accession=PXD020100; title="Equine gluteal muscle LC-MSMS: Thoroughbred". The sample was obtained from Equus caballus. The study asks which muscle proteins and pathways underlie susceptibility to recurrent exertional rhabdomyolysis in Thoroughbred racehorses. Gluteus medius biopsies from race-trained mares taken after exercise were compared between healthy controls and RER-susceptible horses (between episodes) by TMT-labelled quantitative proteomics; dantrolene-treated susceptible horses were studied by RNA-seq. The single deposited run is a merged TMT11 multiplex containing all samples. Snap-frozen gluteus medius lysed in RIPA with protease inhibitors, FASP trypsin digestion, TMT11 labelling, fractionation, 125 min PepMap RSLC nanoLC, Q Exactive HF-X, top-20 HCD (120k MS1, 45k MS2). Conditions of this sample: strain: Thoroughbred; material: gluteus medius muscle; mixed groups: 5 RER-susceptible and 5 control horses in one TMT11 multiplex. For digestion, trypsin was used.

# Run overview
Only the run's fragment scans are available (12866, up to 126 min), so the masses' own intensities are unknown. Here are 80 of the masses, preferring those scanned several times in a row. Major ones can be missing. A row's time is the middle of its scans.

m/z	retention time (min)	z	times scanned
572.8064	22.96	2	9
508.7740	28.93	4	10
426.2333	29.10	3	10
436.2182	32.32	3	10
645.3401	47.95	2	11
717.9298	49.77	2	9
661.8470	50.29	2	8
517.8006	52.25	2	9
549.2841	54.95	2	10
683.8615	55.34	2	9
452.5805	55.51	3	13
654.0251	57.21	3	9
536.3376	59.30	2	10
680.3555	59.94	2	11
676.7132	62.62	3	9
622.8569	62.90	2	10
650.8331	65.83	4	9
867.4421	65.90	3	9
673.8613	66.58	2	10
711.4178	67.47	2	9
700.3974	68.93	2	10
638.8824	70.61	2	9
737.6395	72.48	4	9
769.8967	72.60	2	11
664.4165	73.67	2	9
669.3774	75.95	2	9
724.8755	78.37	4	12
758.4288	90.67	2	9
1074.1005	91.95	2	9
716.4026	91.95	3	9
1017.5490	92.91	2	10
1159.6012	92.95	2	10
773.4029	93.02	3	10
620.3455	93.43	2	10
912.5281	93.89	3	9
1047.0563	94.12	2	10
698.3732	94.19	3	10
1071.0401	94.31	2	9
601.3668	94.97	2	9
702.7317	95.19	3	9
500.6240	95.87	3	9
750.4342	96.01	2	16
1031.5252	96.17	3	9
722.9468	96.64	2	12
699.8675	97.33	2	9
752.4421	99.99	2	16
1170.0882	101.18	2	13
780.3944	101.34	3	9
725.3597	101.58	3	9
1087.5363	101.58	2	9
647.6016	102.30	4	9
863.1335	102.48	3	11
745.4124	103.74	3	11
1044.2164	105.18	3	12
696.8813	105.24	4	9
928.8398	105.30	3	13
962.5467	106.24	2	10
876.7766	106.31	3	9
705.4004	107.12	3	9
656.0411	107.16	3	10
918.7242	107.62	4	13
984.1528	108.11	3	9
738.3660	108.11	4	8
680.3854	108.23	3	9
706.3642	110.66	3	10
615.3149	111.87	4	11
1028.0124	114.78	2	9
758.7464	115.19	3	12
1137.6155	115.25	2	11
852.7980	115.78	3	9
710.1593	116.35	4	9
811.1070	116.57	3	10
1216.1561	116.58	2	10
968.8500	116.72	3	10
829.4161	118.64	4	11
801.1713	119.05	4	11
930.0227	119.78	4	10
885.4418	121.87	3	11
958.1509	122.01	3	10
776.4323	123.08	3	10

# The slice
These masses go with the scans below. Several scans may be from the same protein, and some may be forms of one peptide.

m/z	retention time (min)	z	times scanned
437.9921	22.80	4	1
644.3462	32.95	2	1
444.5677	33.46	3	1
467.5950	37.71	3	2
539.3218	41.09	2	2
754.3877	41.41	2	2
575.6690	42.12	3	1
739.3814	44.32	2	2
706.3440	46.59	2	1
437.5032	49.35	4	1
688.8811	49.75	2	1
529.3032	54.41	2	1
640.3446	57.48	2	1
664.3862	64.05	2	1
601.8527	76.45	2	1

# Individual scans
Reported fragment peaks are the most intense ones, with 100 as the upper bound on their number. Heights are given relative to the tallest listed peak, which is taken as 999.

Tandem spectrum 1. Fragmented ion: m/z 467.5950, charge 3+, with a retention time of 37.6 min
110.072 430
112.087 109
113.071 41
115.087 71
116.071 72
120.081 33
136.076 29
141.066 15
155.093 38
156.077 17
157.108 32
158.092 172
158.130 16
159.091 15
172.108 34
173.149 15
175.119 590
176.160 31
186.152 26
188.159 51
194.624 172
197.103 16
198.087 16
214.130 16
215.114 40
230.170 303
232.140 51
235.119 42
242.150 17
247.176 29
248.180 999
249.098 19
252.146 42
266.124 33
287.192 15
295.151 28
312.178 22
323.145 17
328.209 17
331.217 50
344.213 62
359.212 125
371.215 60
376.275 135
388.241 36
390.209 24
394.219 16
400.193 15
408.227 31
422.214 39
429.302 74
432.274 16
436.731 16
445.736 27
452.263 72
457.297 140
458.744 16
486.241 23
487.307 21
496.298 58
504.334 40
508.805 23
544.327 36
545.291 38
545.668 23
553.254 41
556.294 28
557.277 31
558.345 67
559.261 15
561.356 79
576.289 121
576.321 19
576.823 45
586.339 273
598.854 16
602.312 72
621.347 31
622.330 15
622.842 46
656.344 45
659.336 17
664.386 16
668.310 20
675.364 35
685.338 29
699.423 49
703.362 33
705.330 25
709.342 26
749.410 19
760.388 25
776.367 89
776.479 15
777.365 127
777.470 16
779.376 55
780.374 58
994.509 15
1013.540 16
Proposed peptide: [TMT6plex]-GGLELQADGRR [high, 99%]
Peak labels:
| m/z | ion |
|---|---|
| 112.087 | imm R-NH3 |
| 157.108 | y1-H2O+ |
| 158.092 | y1-NH3+ |
| 175.119 | y1+ |
| 194.624 | y3++ |
| 230.170 | intact tag |
| 287.192 | b1+ |
| 331.217 | y2+ |
| 344.213 | b2+ |
| 371.215 | y3-NH3+ |
| 388.241 | y3+ |
| 400.193 | int ADGR |
| 408.227 | y7++ |
| 429.302 | a3+ |
| 457.297 | b3+ |
| 486.241 | y4-NH3+ |
| 556.294 | y5-H2O+ |
| 557.277 | y5-NH3+ |
| 558.345 | a4+ |
| 586.339 | b4+ |
| 685.338 | y6-NH3+ |
| 699.423 | b5+ |
| 1013.540 | b8+ |

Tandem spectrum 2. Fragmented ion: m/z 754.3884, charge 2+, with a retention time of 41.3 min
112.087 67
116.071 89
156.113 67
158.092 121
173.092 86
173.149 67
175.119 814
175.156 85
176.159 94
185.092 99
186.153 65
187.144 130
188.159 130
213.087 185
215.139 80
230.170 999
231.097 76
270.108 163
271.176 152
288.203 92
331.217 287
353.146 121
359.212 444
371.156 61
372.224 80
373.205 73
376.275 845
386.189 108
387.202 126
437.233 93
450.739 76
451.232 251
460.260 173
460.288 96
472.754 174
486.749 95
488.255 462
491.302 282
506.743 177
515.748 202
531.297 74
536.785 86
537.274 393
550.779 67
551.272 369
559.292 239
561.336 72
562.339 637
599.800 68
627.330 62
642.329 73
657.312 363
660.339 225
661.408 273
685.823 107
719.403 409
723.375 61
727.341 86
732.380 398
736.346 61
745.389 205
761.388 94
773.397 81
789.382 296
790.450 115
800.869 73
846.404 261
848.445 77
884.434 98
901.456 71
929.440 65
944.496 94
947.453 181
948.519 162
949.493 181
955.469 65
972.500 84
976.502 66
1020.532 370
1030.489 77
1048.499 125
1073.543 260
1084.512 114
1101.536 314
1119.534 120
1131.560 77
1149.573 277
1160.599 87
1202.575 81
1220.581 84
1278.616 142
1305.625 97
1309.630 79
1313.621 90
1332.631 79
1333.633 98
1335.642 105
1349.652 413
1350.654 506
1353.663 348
Proposed peptide: [TMT6plex]-EEATEGTTATLR [high, 99%]
Peak labels:
| m/z | ion |
|---|---|
| 112.087 | imm R-NH3 |
| 158.092 | y1-NH3+ |
| 175.119 | y1+ |
| 230.170 | intact tag |
| 271.176 | y2-NH3+ |
| 288.203 | y2+ |
| 331.217 | a1+ |
| 359.212 | b1+ |
| 372.224 | y3-NH3+ |
| 460.260 | a2+ |
| 460.288 | y4+ |
| 488.255 | b2+ |
| 531.297 | a3+ |
| 559.292 | b3+ |
| 561.336 | y5+ |
| 642.329 | b4-H2O+ |
| 660.339 | b4+ |
| 719.403 | y7+ |
| 745.389 | precursor-H2O++ |
| 761.388 | a5+ |
| 789.382 | b5+ |
| 846.404 | b6+ |
| 848.445 | y8+ |
| 929.440 | b7-H2O+ |
| 947.453 | b7+ |
| 949.493 | y9+ |
| 1020.532 | y10+ |
| 1030.489 | b8-H2O+ |
| 1048.499 | b8+ |
| 1119.534 | b9+ |
| 1131.560 | y11-H2O+ |
| 1149.573 | y11+ |
| 1202.575 | b10-H2O+ |
| 1220.581 | b10+ |
Further peaks fit a co-eluting peptide: [TMT6plex]-QREEQAEPDGTEVADK[TMT6plex] [z=3] - y1+ 376.275, y2+ 491.302, y3+ 562.339, y4+ 661.408, y5+ 790.450, y7+ 948.519, y9+ 1160.599

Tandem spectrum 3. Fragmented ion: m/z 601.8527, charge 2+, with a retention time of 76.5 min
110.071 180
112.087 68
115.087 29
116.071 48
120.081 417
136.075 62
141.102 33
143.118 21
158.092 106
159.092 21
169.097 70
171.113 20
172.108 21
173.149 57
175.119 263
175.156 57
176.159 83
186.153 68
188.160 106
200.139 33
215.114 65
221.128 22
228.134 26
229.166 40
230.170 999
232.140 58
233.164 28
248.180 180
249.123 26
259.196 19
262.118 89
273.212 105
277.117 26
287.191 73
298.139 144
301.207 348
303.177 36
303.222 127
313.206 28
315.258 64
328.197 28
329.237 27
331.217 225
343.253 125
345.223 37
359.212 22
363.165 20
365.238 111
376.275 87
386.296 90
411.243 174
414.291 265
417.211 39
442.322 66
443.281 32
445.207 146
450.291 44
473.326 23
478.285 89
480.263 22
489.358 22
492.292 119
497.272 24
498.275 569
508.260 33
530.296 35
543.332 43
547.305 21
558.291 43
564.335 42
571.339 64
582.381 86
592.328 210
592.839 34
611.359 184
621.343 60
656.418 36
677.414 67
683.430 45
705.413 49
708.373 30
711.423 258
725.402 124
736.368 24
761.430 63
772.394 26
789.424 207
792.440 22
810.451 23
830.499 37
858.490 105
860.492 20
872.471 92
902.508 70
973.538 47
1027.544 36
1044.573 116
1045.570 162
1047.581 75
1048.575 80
Proposed peptide: [TMT6plex]-ALPAEFIGR [high, 99%]
Peak labels:
| m/z | ion |
|---|---|
| 112.087 | imm R-NH3 |
| 120.081 | imm F |
| 158.092 | y1-NH3+ |
| 175.119 | y1+ |
| 215.114 | y2-NH3+ |
| 230.170 | intact tag |
| 232.140 | y2+ |
| 273.212 | a1+ |
| 298.139 | int PAE |
| 301.207 | b1+ |
| 328.197 | y3-NH3+ |
| 345.223 | y3+ |
| 386.296 | a2+ |
| 414.291 | b2+ |
| 445.207 | int PAEF |
| 492.292 | y4+ |
| 558.291 | int PAEFI |
| 582.381 | b4+ |
| 683.430 | a5+ |
| 711.423 | b5+ |
| 772.394 | y7-NH3+ |
| 789.424 | y7+ |
| 830.499 | a6+ |
| 858.490 | b6+ |
| 902.508 | y8+ |

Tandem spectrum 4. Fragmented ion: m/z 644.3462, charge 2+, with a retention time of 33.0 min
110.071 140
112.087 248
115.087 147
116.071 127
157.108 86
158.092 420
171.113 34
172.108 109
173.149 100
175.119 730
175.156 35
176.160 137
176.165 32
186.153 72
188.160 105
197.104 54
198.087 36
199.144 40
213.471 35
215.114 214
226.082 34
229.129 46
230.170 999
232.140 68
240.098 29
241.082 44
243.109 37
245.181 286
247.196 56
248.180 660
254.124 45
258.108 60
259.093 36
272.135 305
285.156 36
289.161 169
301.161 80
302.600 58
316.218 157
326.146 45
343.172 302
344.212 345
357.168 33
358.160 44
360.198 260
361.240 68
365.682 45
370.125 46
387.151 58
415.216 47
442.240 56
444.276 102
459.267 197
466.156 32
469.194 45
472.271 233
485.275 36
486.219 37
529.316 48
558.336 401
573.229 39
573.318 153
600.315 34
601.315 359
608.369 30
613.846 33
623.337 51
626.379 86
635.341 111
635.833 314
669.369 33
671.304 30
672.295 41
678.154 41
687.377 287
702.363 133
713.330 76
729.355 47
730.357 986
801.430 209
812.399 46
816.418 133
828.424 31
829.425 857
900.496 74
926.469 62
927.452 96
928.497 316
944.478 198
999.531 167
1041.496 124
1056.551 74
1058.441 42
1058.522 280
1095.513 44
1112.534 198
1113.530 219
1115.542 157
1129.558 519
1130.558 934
Proposed peptide: [TMT6plex]-NQEEVVAGGR [high, 99%]
Peak labels:
| m/z | ion |
|---|---|
| 112.087 | imm R-NH3 |
| 157.108 | y1-H2O+ |
| 158.092 | y1-NH3+ |
| 171.113 | int VA |
| 175.119 | y1+ |
| 199.144 | int VV |
| 215.114 | y2-NH3+ |
| 230.170 | intact tag |
| 232.140 | y2+ |
| 240.098 | int QE-H2O |
| 241.082 | int EE-H2O |
| 258.108 | int QE |
| 259.093 | int EE |
| 272.135 | y3-NH3+ |
| 285.156 | int VAGG |
| 289.161 | y3+ |
| 316.218 | a1+ |
| 343.172 | y4-NH3+ |
| 344.212 | b1+ |
| 358.160 | int EEV |
| 360.198 | y4+ |
| 387.151 | int QEE |
| 442.240 | y5-NH3+ |
| 444.276 | a2+ |
| 459.267 | y5+ |
| 472.271 | b2+ |
| 486.219 | int QEEV |
| 558.336 | y6+ |
| 573.318 | a3+ |
| 601.315 | b3+ |
| 635.341 | precursor-H2O++ |
| 635.833 | precursor-NH3++ |
| 669.369 | y7-H2O+ |
| 687.377 | y7+ |
| 702.363 | a4+ |
| 713.330 | b4-NH3+ |
| 730.357 | b4+ |
| 801.430 | a5+ |
| 812.399 | b5-NH3+ |
| 816.418 | y8+ |
| 829.425 | b5+ |
| 900.496 | a6+ |
| 926.469 | y9-H2O+ |
| 927.452 | y9-NH3+ |
| 928.497 | b6+ |
| 944.478 | y9+ |
| 999.531 | b7+ |
| 1056.551 | b8+ |

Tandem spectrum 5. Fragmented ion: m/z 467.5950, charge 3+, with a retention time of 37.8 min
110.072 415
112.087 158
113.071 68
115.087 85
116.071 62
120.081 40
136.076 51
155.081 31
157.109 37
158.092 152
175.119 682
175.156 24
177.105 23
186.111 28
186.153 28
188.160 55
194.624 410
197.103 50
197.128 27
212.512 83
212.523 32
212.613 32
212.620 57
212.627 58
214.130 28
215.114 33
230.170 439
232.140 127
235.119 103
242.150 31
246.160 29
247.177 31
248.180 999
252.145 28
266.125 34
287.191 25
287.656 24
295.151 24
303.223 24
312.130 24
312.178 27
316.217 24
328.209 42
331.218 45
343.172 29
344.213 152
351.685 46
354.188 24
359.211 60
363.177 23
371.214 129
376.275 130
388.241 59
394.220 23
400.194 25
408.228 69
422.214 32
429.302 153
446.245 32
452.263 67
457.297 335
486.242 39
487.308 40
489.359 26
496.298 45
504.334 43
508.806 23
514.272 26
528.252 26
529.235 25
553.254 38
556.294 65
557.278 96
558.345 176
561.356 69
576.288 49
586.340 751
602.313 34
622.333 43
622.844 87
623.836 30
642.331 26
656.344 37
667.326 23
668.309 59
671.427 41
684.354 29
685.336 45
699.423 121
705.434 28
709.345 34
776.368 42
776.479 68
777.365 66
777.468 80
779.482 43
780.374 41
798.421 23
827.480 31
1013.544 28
Same precursor as scan 1 and at about the same time. Recurring here: that scan's b4+, b5+, b8+, y1+, y2+, y3+, y3++ and y7++.
Proposed peptide: [TMT6plex]-GGLELQADGRR [high, 99%]
Peak labels:
| m/z | ion |
|---|---|
| 112.087 | imm R-NH3 |
| 157.109 | y1-H2O+ |
| 158.092 | y1-NH3+ |
| 175.119 | y1+ |
| 186.111 | y3-NH3++ |
| 194.624 | y3++ |
| 214.130 | int GR |
| 230.170 | intact tag |
| 242.150 | int LQ |
| 287.191 | b1+ |
| 287.656 | y5++ |
| 316.217 | a2+ |
| 331.218 | y2+ |
| 343.172 | y6-NH3++ |
| 344.213 | b2+ |
| 351.685 | y6++ |
| 371.214 | y3-NH3+ |
| 388.241 | y3+ |
| 400.194 | int ADGR |
| 408.228 | y7++ |
| 429.302 | a3+ |
| 457.297 | b3+ |
| 486.242 | y4-NH3+ |
| 556.294 | y5-H2O+ |
| 557.278 | y5-NH3+ |
| 558.345 | a4+ |
| 586.340 | b4+ |
| 671.427 | a5+ |
| 684.354 | y6-H2O+ |
| 685.336 | y6-NH3+ |
| 699.423 | b5+ |
| 798.421 | y7-NH3+ |
| 827.480 | b6+ |
| 1013.544 | b8+ |

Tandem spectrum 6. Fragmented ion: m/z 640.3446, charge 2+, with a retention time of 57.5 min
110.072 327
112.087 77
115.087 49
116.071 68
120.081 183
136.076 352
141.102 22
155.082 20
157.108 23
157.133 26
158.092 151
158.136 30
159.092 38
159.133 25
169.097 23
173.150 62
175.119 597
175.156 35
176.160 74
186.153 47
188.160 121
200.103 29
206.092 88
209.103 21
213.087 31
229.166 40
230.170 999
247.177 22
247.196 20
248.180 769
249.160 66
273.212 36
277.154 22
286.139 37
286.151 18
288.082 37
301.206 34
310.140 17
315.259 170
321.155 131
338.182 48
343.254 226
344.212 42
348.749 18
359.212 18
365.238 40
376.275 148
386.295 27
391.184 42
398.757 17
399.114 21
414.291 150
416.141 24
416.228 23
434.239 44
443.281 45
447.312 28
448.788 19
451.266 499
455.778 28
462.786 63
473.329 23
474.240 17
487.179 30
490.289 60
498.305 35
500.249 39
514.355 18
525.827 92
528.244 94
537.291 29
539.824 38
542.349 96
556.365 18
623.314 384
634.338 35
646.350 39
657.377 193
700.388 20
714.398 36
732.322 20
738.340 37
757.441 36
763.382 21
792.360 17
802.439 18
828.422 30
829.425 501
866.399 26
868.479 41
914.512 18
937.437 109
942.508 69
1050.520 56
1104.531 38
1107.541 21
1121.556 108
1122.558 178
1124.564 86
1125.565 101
Proposed peptide: [TMT6plex]-LAQDGDLYR [high, 99%]
Peak labels:
| m/z | ion |
|---|---|
| 112.087 | imm R-NH3 |
| 136.076 | imm Y |
| 157.108 | y1-H2O+ |
| 158.092 | y1-NH3+ |
| 175.119 | y1+ |
| 200.103 | int AQ |
| 230.170 | intact tag |
| 249.160 | int LY-CO |
| 277.154 | int LY |
| 286.139 | int GDL |
| 288.082 | int DGD |
| 315.259 | a1+ |
| 321.155 | y2-NH3+ |
| 338.182 | y2+ |
| 343.254 | b1+ |
| 386.295 | a2+ |
| 414.291 | b2+ |
| 416.141 | int QDGD |
| 434.239 | y3-NH3+ |
| 451.266 | y3+ |
| 514.355 | a3+ |
| 542.349 | b3+ |
| 623.314 | y5+ |
| 657.377 | b4+ |
| 714.398 | b5+ |
| 738.340 | y6+ |
| 829.425 | b6+ |
| 866.399 | y7+ |
| 914.512 | a7+ |
| 937.437 | y8+ |
| 942.508 | b7+ |

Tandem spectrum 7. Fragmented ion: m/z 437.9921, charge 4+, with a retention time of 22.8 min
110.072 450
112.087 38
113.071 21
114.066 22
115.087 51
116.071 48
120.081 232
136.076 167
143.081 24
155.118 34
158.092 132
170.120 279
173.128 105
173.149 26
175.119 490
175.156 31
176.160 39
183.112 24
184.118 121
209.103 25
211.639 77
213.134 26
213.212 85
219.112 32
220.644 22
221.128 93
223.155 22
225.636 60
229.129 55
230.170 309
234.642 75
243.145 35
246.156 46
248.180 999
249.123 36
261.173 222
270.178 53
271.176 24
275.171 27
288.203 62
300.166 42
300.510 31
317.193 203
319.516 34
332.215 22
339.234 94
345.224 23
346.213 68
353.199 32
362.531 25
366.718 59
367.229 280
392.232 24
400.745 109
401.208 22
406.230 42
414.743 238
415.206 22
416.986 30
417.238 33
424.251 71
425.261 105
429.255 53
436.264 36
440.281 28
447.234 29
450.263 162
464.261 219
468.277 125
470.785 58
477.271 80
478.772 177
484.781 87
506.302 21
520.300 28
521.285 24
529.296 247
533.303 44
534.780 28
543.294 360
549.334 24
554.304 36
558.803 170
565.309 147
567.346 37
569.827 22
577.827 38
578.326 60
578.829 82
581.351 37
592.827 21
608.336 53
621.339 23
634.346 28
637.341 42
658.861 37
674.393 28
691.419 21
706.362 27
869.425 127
Proposed peptide: [TMT6plex]-ARPHHAGEVTFAAR [high, 99%]
Peak labels:
| m/z | ion |
|---|---|
| 110.072 | imm H |
| 112.087 | imm R-NH3 |
| 120.081 | imm F |
| 158.092 | y1-NH3+ |
| 175.119 | y1+ |
| 220.644 | b2-NH3++ |
| 229.129 | y2-NH3+ |
| 230.170 | intact tag |
| 246.156 | y2+ |
| 300.166 | y3-NH3+ |
| 300.510 | b6+++ |
| 317.193 | y3+ |
| 319.516 | b7+++ |
| 346.213 | b4++ |
| 362.531 | b8+++ |
| 406.230 | b5-NH3++ |
| 414.743 | b5++ |
| 440.281 | b2-NH3+ |
| 447.234 | y4-NH3+ |
| 450.263 | b6++ |
| 464.261 | y4+ |
| 478.772 | b7++ |
| 534.780 | b8-NH3++ |
| 543.294 | b8++ |
| 565.309 | y5+ |
| 592.827 | b9++ |
| 634.346 | b10-H2O++ |
| 674.393 | b4-NH3+ |
| 691.419 | b4+ |

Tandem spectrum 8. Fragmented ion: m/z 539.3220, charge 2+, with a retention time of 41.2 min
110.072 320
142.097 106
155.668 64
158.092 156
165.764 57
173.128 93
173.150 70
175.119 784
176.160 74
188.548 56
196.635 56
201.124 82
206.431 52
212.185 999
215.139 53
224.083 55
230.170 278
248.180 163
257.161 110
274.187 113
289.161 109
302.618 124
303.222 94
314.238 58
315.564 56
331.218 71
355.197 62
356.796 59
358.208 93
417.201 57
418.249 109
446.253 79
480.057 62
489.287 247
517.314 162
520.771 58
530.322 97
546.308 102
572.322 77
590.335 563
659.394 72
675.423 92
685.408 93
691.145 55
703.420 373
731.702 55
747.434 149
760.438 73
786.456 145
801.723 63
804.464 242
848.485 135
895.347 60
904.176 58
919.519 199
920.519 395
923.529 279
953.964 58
Proposed peptide: [TMT6plex]-TSATLTVR [high, 99%]
Peak labels:
| m/z | ion |
|---|---|
| 158.092 | y1-NH3+ |
| 173.128 | int TV-CO |
| 175.119 | y1+ |
| 201.124 | int TV |
| 215.139 | int TL |
| 230.170 | intact tag |
| 257.161 | y2-NH3+ |
| 274.187 | y2+ |
| 303.222 | a1+ |
| 331.218 | b1+ |
| 358.208 | y3-NH3+ |
| 418.249 | b2+ |
| 489.287 | b3+ |
| 530.322 | precursor-H2O++ |
| 572.322 | b4-H2O+ |
| 590.335 | b4+ |
| 675.423 | a5+ |
| 685.408 | b5-H2O+ |
| 703.420 | b5+ |
| 747.434 | y7+ |
| 786.456 | b6-H2O+ |
| 804.464 | b6+ |

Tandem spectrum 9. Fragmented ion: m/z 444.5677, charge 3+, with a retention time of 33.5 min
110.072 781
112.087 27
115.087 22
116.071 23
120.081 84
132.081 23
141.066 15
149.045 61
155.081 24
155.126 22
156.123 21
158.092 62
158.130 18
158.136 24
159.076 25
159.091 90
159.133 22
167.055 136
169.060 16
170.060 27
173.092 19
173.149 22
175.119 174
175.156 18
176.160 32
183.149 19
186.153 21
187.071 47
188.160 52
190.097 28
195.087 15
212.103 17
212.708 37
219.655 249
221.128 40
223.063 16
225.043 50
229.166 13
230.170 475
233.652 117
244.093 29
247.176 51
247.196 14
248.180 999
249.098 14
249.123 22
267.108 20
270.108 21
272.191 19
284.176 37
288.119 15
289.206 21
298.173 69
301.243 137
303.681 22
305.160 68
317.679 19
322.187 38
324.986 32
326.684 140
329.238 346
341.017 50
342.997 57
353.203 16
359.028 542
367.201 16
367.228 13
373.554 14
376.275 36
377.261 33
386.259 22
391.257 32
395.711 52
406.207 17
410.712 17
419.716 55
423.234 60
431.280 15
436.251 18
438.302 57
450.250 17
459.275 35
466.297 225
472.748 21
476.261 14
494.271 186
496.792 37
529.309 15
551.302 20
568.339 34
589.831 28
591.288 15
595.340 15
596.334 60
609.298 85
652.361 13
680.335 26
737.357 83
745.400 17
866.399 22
Proposed peptide: [TMT6plex]-VHEGADATFR [high, 99%]
Peak labels:
| m/z | ion |
|---|---|
| 110.072 | imm H |
| 112.087 | imm R-NH3 |
| 120.081 | imm F |
| 155.081 | int AT-H2O |
| 158.092 | y1-NH3+ |
| 159.076 | int EG-CO |
| 169.060 | int EG-H2O |
| 173.092 | int AT |
| 175.119 | y1+ |
| 187.071 | int EG |
| 221.128 | int TF-CO |
| 230.170 | intact tag |
| 233.652 | b2++ |
| 244.093 | int GAD |
| 249.098 | int HE-H2O |
| 249.123 | int TF |
| 267.108 | int HE |
| 270.108 | int DAT-H2O |
| 288.119 | int DAT |
| 298.173 | b3++ |
| 301.243 | a1+ |
| 305.160 | y2-NH3+ |
| 317.679 | b4-H2O++ |
| 322.187 | y2+ |
| 326.684 | b4++ |
| 329.238 | b1+ |
| 406.207 | y3-NH3+ |
| 410.712 | b6-H2O++ |
| 419.716 | b6++ |
| 423.234 | y3+ |
| 438.302 | a2+ |
| 466.297 | b2+ |
| 476.261 | y4-H2O+ |
| 494.271 | y4+ |
| 591.288 | y5-H2O+ |
| 595.340 | b3+ |
| 609.298 | y5+ |
| 652.361 | b4+ |
| 680.335 | y6+ |
| 737.357 | y7+ |
| 866.399 | y8+ |

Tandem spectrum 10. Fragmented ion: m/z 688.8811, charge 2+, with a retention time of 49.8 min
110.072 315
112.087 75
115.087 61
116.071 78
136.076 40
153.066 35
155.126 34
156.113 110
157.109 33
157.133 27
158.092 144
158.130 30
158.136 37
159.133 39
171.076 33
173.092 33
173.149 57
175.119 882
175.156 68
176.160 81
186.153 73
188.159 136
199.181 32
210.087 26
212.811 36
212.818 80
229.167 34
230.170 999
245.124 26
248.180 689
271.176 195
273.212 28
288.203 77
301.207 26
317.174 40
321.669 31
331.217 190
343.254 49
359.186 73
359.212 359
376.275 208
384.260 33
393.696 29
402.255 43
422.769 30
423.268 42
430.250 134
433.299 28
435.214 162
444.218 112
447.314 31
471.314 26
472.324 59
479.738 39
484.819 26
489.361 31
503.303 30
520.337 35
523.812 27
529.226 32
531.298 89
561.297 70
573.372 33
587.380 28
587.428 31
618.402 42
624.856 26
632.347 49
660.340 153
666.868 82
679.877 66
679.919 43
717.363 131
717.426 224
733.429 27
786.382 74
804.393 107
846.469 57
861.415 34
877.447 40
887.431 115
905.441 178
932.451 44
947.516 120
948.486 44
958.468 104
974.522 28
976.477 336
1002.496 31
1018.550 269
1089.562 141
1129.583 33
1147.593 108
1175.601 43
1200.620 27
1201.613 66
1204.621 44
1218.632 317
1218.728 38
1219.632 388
Proposed peptide: [TMT6plex]-EATEGSTAILR [high, 99%]
Peak labels:
| m/z | ion |
|---|---|
| 112.087 | imm R-NH3 |
| 157.109 | y1-H2O+ |
| 158.092 | y1-NH3+ |
| 173.092 | int AT |
| 175.119 | y1+ |
| 230.170 | intact tag |
| 271.176 | y2-NH3+ |
| 288.203 | y2+ |
| 331.217 | a1+ |
| 359.212 | b1+ |
| 384.260 | y3-NH3+ |
| 402.255 | a2+ |
| 430.250 | b2+ |
| 472.324 | y4+ |
| 503.303 | a3+ |
| 531.298 | b3+ |
| 573.372 | y5+ |
| 632.347 | a4+ |
| 660.340 | b4+ |
| 679.877 | precursor-H2O++ |
| 717.363 | b5+ |
| 717.426 | y7+ |
| 786.382 | b6-H2O+ |
| 804.393 | b6+ |
| 846.469 | y8+ |
| 877.447 | a7+ |
| 887.431 | b7-H2O+ |
| 905.441 | b7+ |
| 947.516 | y9+ |
| 948.486 | a8+ |
| 958.468 | b8-H2O+ |
| 976.477 | b8+ |
| 1018.550 | y10+ |
| 1089.562 | b9+ |

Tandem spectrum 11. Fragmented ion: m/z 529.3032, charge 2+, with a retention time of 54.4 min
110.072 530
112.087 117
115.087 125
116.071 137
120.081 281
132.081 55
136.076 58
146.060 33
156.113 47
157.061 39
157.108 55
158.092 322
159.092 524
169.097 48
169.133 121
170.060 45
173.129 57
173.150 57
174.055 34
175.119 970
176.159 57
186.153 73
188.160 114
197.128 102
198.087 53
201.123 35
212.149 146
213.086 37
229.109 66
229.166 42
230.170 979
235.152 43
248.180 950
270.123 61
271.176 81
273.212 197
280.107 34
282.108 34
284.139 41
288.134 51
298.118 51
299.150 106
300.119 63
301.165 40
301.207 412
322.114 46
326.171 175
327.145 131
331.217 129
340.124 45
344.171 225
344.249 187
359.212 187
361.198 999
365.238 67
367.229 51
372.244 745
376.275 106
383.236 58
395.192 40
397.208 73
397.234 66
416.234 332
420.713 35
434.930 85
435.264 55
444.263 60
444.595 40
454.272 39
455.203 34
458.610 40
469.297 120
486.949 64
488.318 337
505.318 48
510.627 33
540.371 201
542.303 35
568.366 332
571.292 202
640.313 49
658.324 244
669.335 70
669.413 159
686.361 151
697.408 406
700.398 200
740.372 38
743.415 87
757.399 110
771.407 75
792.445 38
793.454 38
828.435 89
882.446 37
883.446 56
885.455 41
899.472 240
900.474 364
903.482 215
Proposed peptide: [TMT6plex]-AAPVEWR [high, 99%]
Peak labels:
| m/z | ion |
|---|---|
| 112.087 | imm R-NH3 |
| 157.108 | y1-H2O+ |
| 158.092 | y1-NH3+ |
| 159.092 | imm W |
| 175.119 | y1+ |
| 230.170 | intact tag |
| 273.212 | a1+ |
| 301.207 | b1+ |
| 326.171 | int PVE |
| 344.171 | y2-NH3+ |
| 344.249 | a2+ |
| 361.198 | y2+ |
| 372.244 | b2+ |
| 397.208 | int APVE |
| 469.297 | b3+ |
| 540.371 | a4+ |
| 568.366 | b4+ |
| 571.292 | y4-H2O+ |
| 669.335 | y5-NH3+ |
| 669.413 | a5+ |
| 686.361 | y5+ |
| 697.408 | b5+ |
| 740.372 | y6-NH3+ |
| 757.399 | y6+ |
Further peaks fit a co-eluting peptide: [TMT6plex]-EPDSILR [z=2] - y4+ 488.318, b4+ 658.324, y6+ 700.398, b5+ 771.407

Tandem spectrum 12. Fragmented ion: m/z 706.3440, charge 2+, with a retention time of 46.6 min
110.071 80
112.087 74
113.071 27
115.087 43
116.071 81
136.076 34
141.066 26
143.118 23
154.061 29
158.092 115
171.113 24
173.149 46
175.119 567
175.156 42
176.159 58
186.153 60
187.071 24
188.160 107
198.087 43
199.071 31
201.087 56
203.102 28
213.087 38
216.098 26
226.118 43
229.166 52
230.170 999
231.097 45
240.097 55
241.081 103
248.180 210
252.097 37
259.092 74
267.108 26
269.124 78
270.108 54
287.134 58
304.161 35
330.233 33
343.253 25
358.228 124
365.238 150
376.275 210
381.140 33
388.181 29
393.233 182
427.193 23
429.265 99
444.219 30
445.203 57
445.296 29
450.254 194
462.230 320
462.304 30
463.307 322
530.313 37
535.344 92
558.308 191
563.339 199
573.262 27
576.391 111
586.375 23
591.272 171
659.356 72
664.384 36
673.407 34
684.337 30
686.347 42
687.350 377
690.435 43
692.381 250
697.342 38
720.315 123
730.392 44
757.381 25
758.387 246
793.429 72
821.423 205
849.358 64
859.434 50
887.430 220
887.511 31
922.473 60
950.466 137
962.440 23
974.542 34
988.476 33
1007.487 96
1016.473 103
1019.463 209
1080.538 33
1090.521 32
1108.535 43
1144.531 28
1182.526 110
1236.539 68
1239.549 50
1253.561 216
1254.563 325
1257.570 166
Proposed peptide: [TMT6plex]-YGIEEEGTER [high, 99%]
Peak labels:
| m/z | ion |
|---|---|
| 112.087 | imm R-NH3 |
| 136.076 | imm Y |
| 158.092 | y1-NH3+ |
| 175.119 | y1+ |
| 230.170 | intact tag |
| 287.134 | y2-NH3+ |
| 304.161 | y2+ |
| 365.238 | a1+ |
| 388.181 | y3-NH3+ |
| 393.233 | b1+ |
| 444.219 | y4-H2O+ |
| 445.203 | y4-NH3+ |
| 450.254 | b2+ |
| 462.230 | y4+ |
| 535.344 | a3+ |
| 563.339 | b3+ |
| 573.262 | y5-H2O+ |
| 591.272 | y5+ |
| 664.384 | a4+ |
| 692.381 | b4+ |
| 697.342 | precursor-H2O++ |
| 720.315 | y6+ |
| 793.429 | a5+ |
| 821.423 | b5+ |
| 849.358 | y7+ |
| 922.473 | a6+ |
| 950.466 | b6+ |
| 962.440 | y8+ |
| 1007.487 | b7+ |
| 1019.463 | y9+ |
| 1080.538 | a8+ |
| 1090.521 | b8-H2O+ |
| 1108.535 | b8+ |

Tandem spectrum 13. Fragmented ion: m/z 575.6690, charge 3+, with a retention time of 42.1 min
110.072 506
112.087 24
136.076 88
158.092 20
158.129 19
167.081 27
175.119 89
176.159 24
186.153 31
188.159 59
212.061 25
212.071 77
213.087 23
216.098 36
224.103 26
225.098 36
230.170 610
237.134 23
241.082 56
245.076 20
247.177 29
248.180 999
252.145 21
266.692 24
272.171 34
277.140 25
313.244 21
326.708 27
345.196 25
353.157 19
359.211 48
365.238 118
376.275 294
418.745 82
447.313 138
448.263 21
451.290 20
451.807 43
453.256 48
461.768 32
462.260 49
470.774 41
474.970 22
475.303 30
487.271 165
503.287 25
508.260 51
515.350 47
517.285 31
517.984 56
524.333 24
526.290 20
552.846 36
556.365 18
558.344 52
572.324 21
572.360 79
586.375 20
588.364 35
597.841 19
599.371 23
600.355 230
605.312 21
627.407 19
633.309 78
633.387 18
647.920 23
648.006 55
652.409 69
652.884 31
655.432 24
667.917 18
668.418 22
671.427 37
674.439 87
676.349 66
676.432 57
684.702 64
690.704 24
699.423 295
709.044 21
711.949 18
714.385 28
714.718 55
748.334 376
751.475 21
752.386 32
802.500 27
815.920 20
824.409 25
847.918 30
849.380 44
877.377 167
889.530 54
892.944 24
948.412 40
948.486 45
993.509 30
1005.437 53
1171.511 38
Proposed peptide: [TMT6plex]-EQLVHSQVQAK[TMT6plex] [high, 99%]
Peak labels:
| m/z | ion |
|---|---|
| 110.072 | imm H |
| 230.170 | intact tag |
| 353.157 | int HSQ |
| 359.211 | b1+ |
| 376.275 | y1+ |
| 418.745 | b5++ |
| 447.313 | y2+ |
| 453.256 | b6-H2O++ |
| 462.260 | b6++ |
| 487.271 | b2+ |
| 517.285 | b7-H2O++ |
| 526.290 | b7++ |
| 558.344 | y3-NH3+ |
| 572.360 | a3+ |
| 600.355 | b3+ |
| 671.427 | a4+ |
| 674.439 | y4+ |
| 699.423 | b4+ |
| 802.500 | y5+ |
| 889.530 | y6+ |

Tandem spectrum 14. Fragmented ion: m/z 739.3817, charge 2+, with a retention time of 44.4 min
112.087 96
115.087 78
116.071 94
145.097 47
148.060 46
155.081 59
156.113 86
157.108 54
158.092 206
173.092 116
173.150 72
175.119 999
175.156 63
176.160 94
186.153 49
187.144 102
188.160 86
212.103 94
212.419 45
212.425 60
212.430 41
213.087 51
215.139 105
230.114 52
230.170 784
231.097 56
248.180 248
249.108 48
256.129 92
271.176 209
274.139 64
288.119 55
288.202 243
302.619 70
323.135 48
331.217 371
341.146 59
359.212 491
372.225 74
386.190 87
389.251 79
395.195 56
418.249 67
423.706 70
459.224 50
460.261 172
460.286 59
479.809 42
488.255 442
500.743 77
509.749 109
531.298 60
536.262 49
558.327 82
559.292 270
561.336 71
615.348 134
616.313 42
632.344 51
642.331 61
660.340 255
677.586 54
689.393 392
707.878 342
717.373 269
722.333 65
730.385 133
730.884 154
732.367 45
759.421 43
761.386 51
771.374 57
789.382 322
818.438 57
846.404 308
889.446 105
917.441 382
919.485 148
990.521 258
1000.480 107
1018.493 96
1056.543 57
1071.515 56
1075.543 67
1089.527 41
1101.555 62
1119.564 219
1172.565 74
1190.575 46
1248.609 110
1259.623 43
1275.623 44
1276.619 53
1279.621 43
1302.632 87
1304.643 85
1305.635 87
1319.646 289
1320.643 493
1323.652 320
Proposed peptide: [TMT6plex]-EEATEGATATLR [high, 99%]
Peak labels:
| m/z | ion |
|---|---|
| 112.087 | imm R-NH3 |
| 145.097 | int AT-CO |
| 155.081 | int AT-H2O |
| 157.108 | y1-H2O+ |
| 158.092 | y1-NH3+ |
| 173.092 | int AT |
| 175.119 | y1+ |
| 187.144 | int TL-CO |
| 212.103 | int GAT-H2O |
| 213.087 | int TE-H2O |
| 215.139 | int TL |
| 230.114 | int GAT |
| 230.170 | intact tag |
| 231.097 | int TE |
| 256.129 | int TAT-H2O |
| 271.176 | y2-NH3+ |
| 274.139 | int TAT |
| 288.119 | int TEG |
| 288.202 | y2+ |
| 331.217 | a1+ |
| 359.212 | b1+ |
| 372.225 | y3-NH3+ |
| 389.251 | y3+ |
| 460.261 | a2+ |
| 460.286 | y4+ |
| 488.255 | b2+ |
| 531.298 | a3+ |
| 559.292 | b3+ |
| 561.336 | y5+ |
| 615.348 | y6-NH3+ |
| 632.344 | a4+ |
| 642.331 | b4-H2O+ |
| 660.340 | b4+ |
| 689.393 | y7+ |
| 730.385 | precursor-H2O++ |
| 730.884 | precursor-H2O++ 13C |
| 761.386 | a5+ |
| 771.374 | b5-H2O+ |
| 789.382 | b5+ |
| 818.438 | y8+ |
| 846.404 | b6+ |
| 889.446 | a7+ |
| 917.441 | b7+ |
| 919.485 | y9+ |
| 990.521 | y10+ |
| 1000.480 | b8-H2O+ |
| 1018.493 | b8+ |
| 1071.515 | b9-H2O+ |
| 1089.527 | b9+ |
| 1101.555 | y11-H2O+ |
| 1119.564 | y11+ |
| 1172.565 | b10-H2O+ |
| 1190.575 | b10+ |

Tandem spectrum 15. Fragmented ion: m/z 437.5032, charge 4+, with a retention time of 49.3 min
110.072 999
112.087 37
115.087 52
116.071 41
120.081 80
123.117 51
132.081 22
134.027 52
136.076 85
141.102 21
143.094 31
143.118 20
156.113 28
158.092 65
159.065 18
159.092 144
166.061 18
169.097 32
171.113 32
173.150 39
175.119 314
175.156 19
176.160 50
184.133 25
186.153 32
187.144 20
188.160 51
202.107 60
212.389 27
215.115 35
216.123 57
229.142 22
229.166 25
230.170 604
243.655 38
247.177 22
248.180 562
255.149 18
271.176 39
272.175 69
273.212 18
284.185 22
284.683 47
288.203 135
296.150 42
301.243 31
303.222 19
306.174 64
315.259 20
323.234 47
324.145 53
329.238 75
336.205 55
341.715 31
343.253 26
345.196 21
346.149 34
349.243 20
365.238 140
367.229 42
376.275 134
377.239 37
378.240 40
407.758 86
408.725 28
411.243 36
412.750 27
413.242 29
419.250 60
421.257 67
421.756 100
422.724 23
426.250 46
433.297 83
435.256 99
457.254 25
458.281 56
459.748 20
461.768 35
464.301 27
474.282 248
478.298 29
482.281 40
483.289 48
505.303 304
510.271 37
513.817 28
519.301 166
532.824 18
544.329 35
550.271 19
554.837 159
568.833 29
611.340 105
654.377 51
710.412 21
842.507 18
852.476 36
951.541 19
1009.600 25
Proposed peptide: [TMT6plex]-VEGRPTPAVHWLR [high, 99%]
Peak labels:
| m/z | ion |
|---|---|
| 110.072 | imm H |
| 112.087 | imm R-NH3 |
| 158.092 | y1-NH3+ |
| 159.092 | imm W |
| 175.119 | y1+ |
| 230.170 | intact tag |
| 271.176 | y2-NH3+ |
| 288.203 | y2+ |
| 301.243 | a1+ |
| 306.174 | y4++ |
| 329.238 | b1+ |
| 336.205 | b4++ |
| 426.250 | b6-H2O++ |
| 435.256 | b6++ |
| 457.254 | y3-NH3+ |
| 458.281 | b2+ |
| 474.282 | y3+ |
| 519.301 | b8++ |
| 568.833 | b9++ |
| 611.340 | y4+ |
| 654.377 | b4-NH3+ |
| 710.412 | y5+ |
| 852.476 | b6-NH3+ |

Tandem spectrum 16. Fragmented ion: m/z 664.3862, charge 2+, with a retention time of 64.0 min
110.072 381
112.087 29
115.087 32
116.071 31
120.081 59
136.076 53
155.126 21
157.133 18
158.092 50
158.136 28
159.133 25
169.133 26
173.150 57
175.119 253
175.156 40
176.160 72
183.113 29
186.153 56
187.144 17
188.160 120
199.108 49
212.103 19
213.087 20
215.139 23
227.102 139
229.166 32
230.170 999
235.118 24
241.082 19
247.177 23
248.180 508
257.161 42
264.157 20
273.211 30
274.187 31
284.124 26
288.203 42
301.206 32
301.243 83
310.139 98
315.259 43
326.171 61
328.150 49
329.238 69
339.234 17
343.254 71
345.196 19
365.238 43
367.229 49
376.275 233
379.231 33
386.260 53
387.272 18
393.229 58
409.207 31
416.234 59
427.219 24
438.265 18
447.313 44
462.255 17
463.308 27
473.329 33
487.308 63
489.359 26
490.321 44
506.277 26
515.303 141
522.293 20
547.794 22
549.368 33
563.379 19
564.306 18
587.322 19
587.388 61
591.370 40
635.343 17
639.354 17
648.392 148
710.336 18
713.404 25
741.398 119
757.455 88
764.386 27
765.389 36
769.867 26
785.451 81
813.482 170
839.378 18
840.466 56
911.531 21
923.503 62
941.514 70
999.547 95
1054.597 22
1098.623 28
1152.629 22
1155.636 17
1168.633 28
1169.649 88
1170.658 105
Proposed peptide: [TMT6plex]-VGEPEVTIVR [high, 99%]
Peak labels:
| m/z | ion |
|---|---|
| 112.087 | imm R-NH3 |
| 158.092 | y1-NH3+ |
| 175.119 | y1+ |
| 230.170 | intact tag |
| 257.161 | y2-NH3+ |
| 274.187 | y2+ |
| 284.124 | int GEP |
| 301.243 | a1+ |
| 326.171 | int PEV |
| 329.238 | b1+ |
| 386.260 | b2+ |
| 387.272 | y3+ |
| 427.219 | int PEVT |
| 487.308 | a3+ |
| 515.303 | b3+ |
| 587.388 | y5+ |
| 713.404 | a5+ |
| 741.398 | b5+ |
| 813.482 | y7+ |
| 840.466 | b6+ |
| 923.503 | b7-H2O+ |
| 941.514 | b7+ |
| 999.547 | y9+ |
| 1054.597 | b8+ |

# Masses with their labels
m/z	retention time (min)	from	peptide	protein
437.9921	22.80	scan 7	[TMT6plex]-ARPHHAGEVTFAAR	OBSCN
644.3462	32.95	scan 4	[TMT6plex]-NQEEVVAGGR	OBSCN
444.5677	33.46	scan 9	[TMT6plex]-VHEGADATFR	OBSCN
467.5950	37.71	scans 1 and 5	[TMT6plex]-GGLELQADGRR	OBSCN
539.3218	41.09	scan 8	[TMT6plex]-TSATLTVR	OBSCN
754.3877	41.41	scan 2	[TMT6plex]-EEATEGTTATLR	OBSCN
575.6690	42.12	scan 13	[TMT6plex]-EQLVHSQVQAK[TMT6plex]	OBSCN
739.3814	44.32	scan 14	[TMT6plex]-EEATEGATATLR	OBSCN
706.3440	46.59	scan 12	[TMT6plex]-YGIEEEGTER	OBSCN
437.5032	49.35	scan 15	[TMT6plex]-VEGRPTPAVHWLR	OBSCN
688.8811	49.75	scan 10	[TMT6plex]-EATEGSTAILR	OBSCN
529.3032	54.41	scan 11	[TMT6plex]-AAPVEWR	OBSCN
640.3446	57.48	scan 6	[TMT6plex]-LAQDGDLYR	OBSCN
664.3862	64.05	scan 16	[TMT6plex]-VGEPEVTIVR	OBSCN
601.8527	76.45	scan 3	[TMT6plex]-ALPAEFIGR	OBSCN

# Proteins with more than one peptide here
- Scans 1, 2, 3, 4, 5, 6, 7, 8, 9, 10, 11, 12, 13, 14, 15 and 16: 15 peptides of Obscurin (OBSCN, A0A9L0SKN7). These scans cover residues 57-65, 120-129, 376-385, 454-463, 1810-1820, 3508-3516, 3537-3543, 3588-3595, 3696-3707, 4137-4147, 4224-4235, 4954-4964, 5183-5192, 5524-5537 and 6419-6431 of its 8981 residues.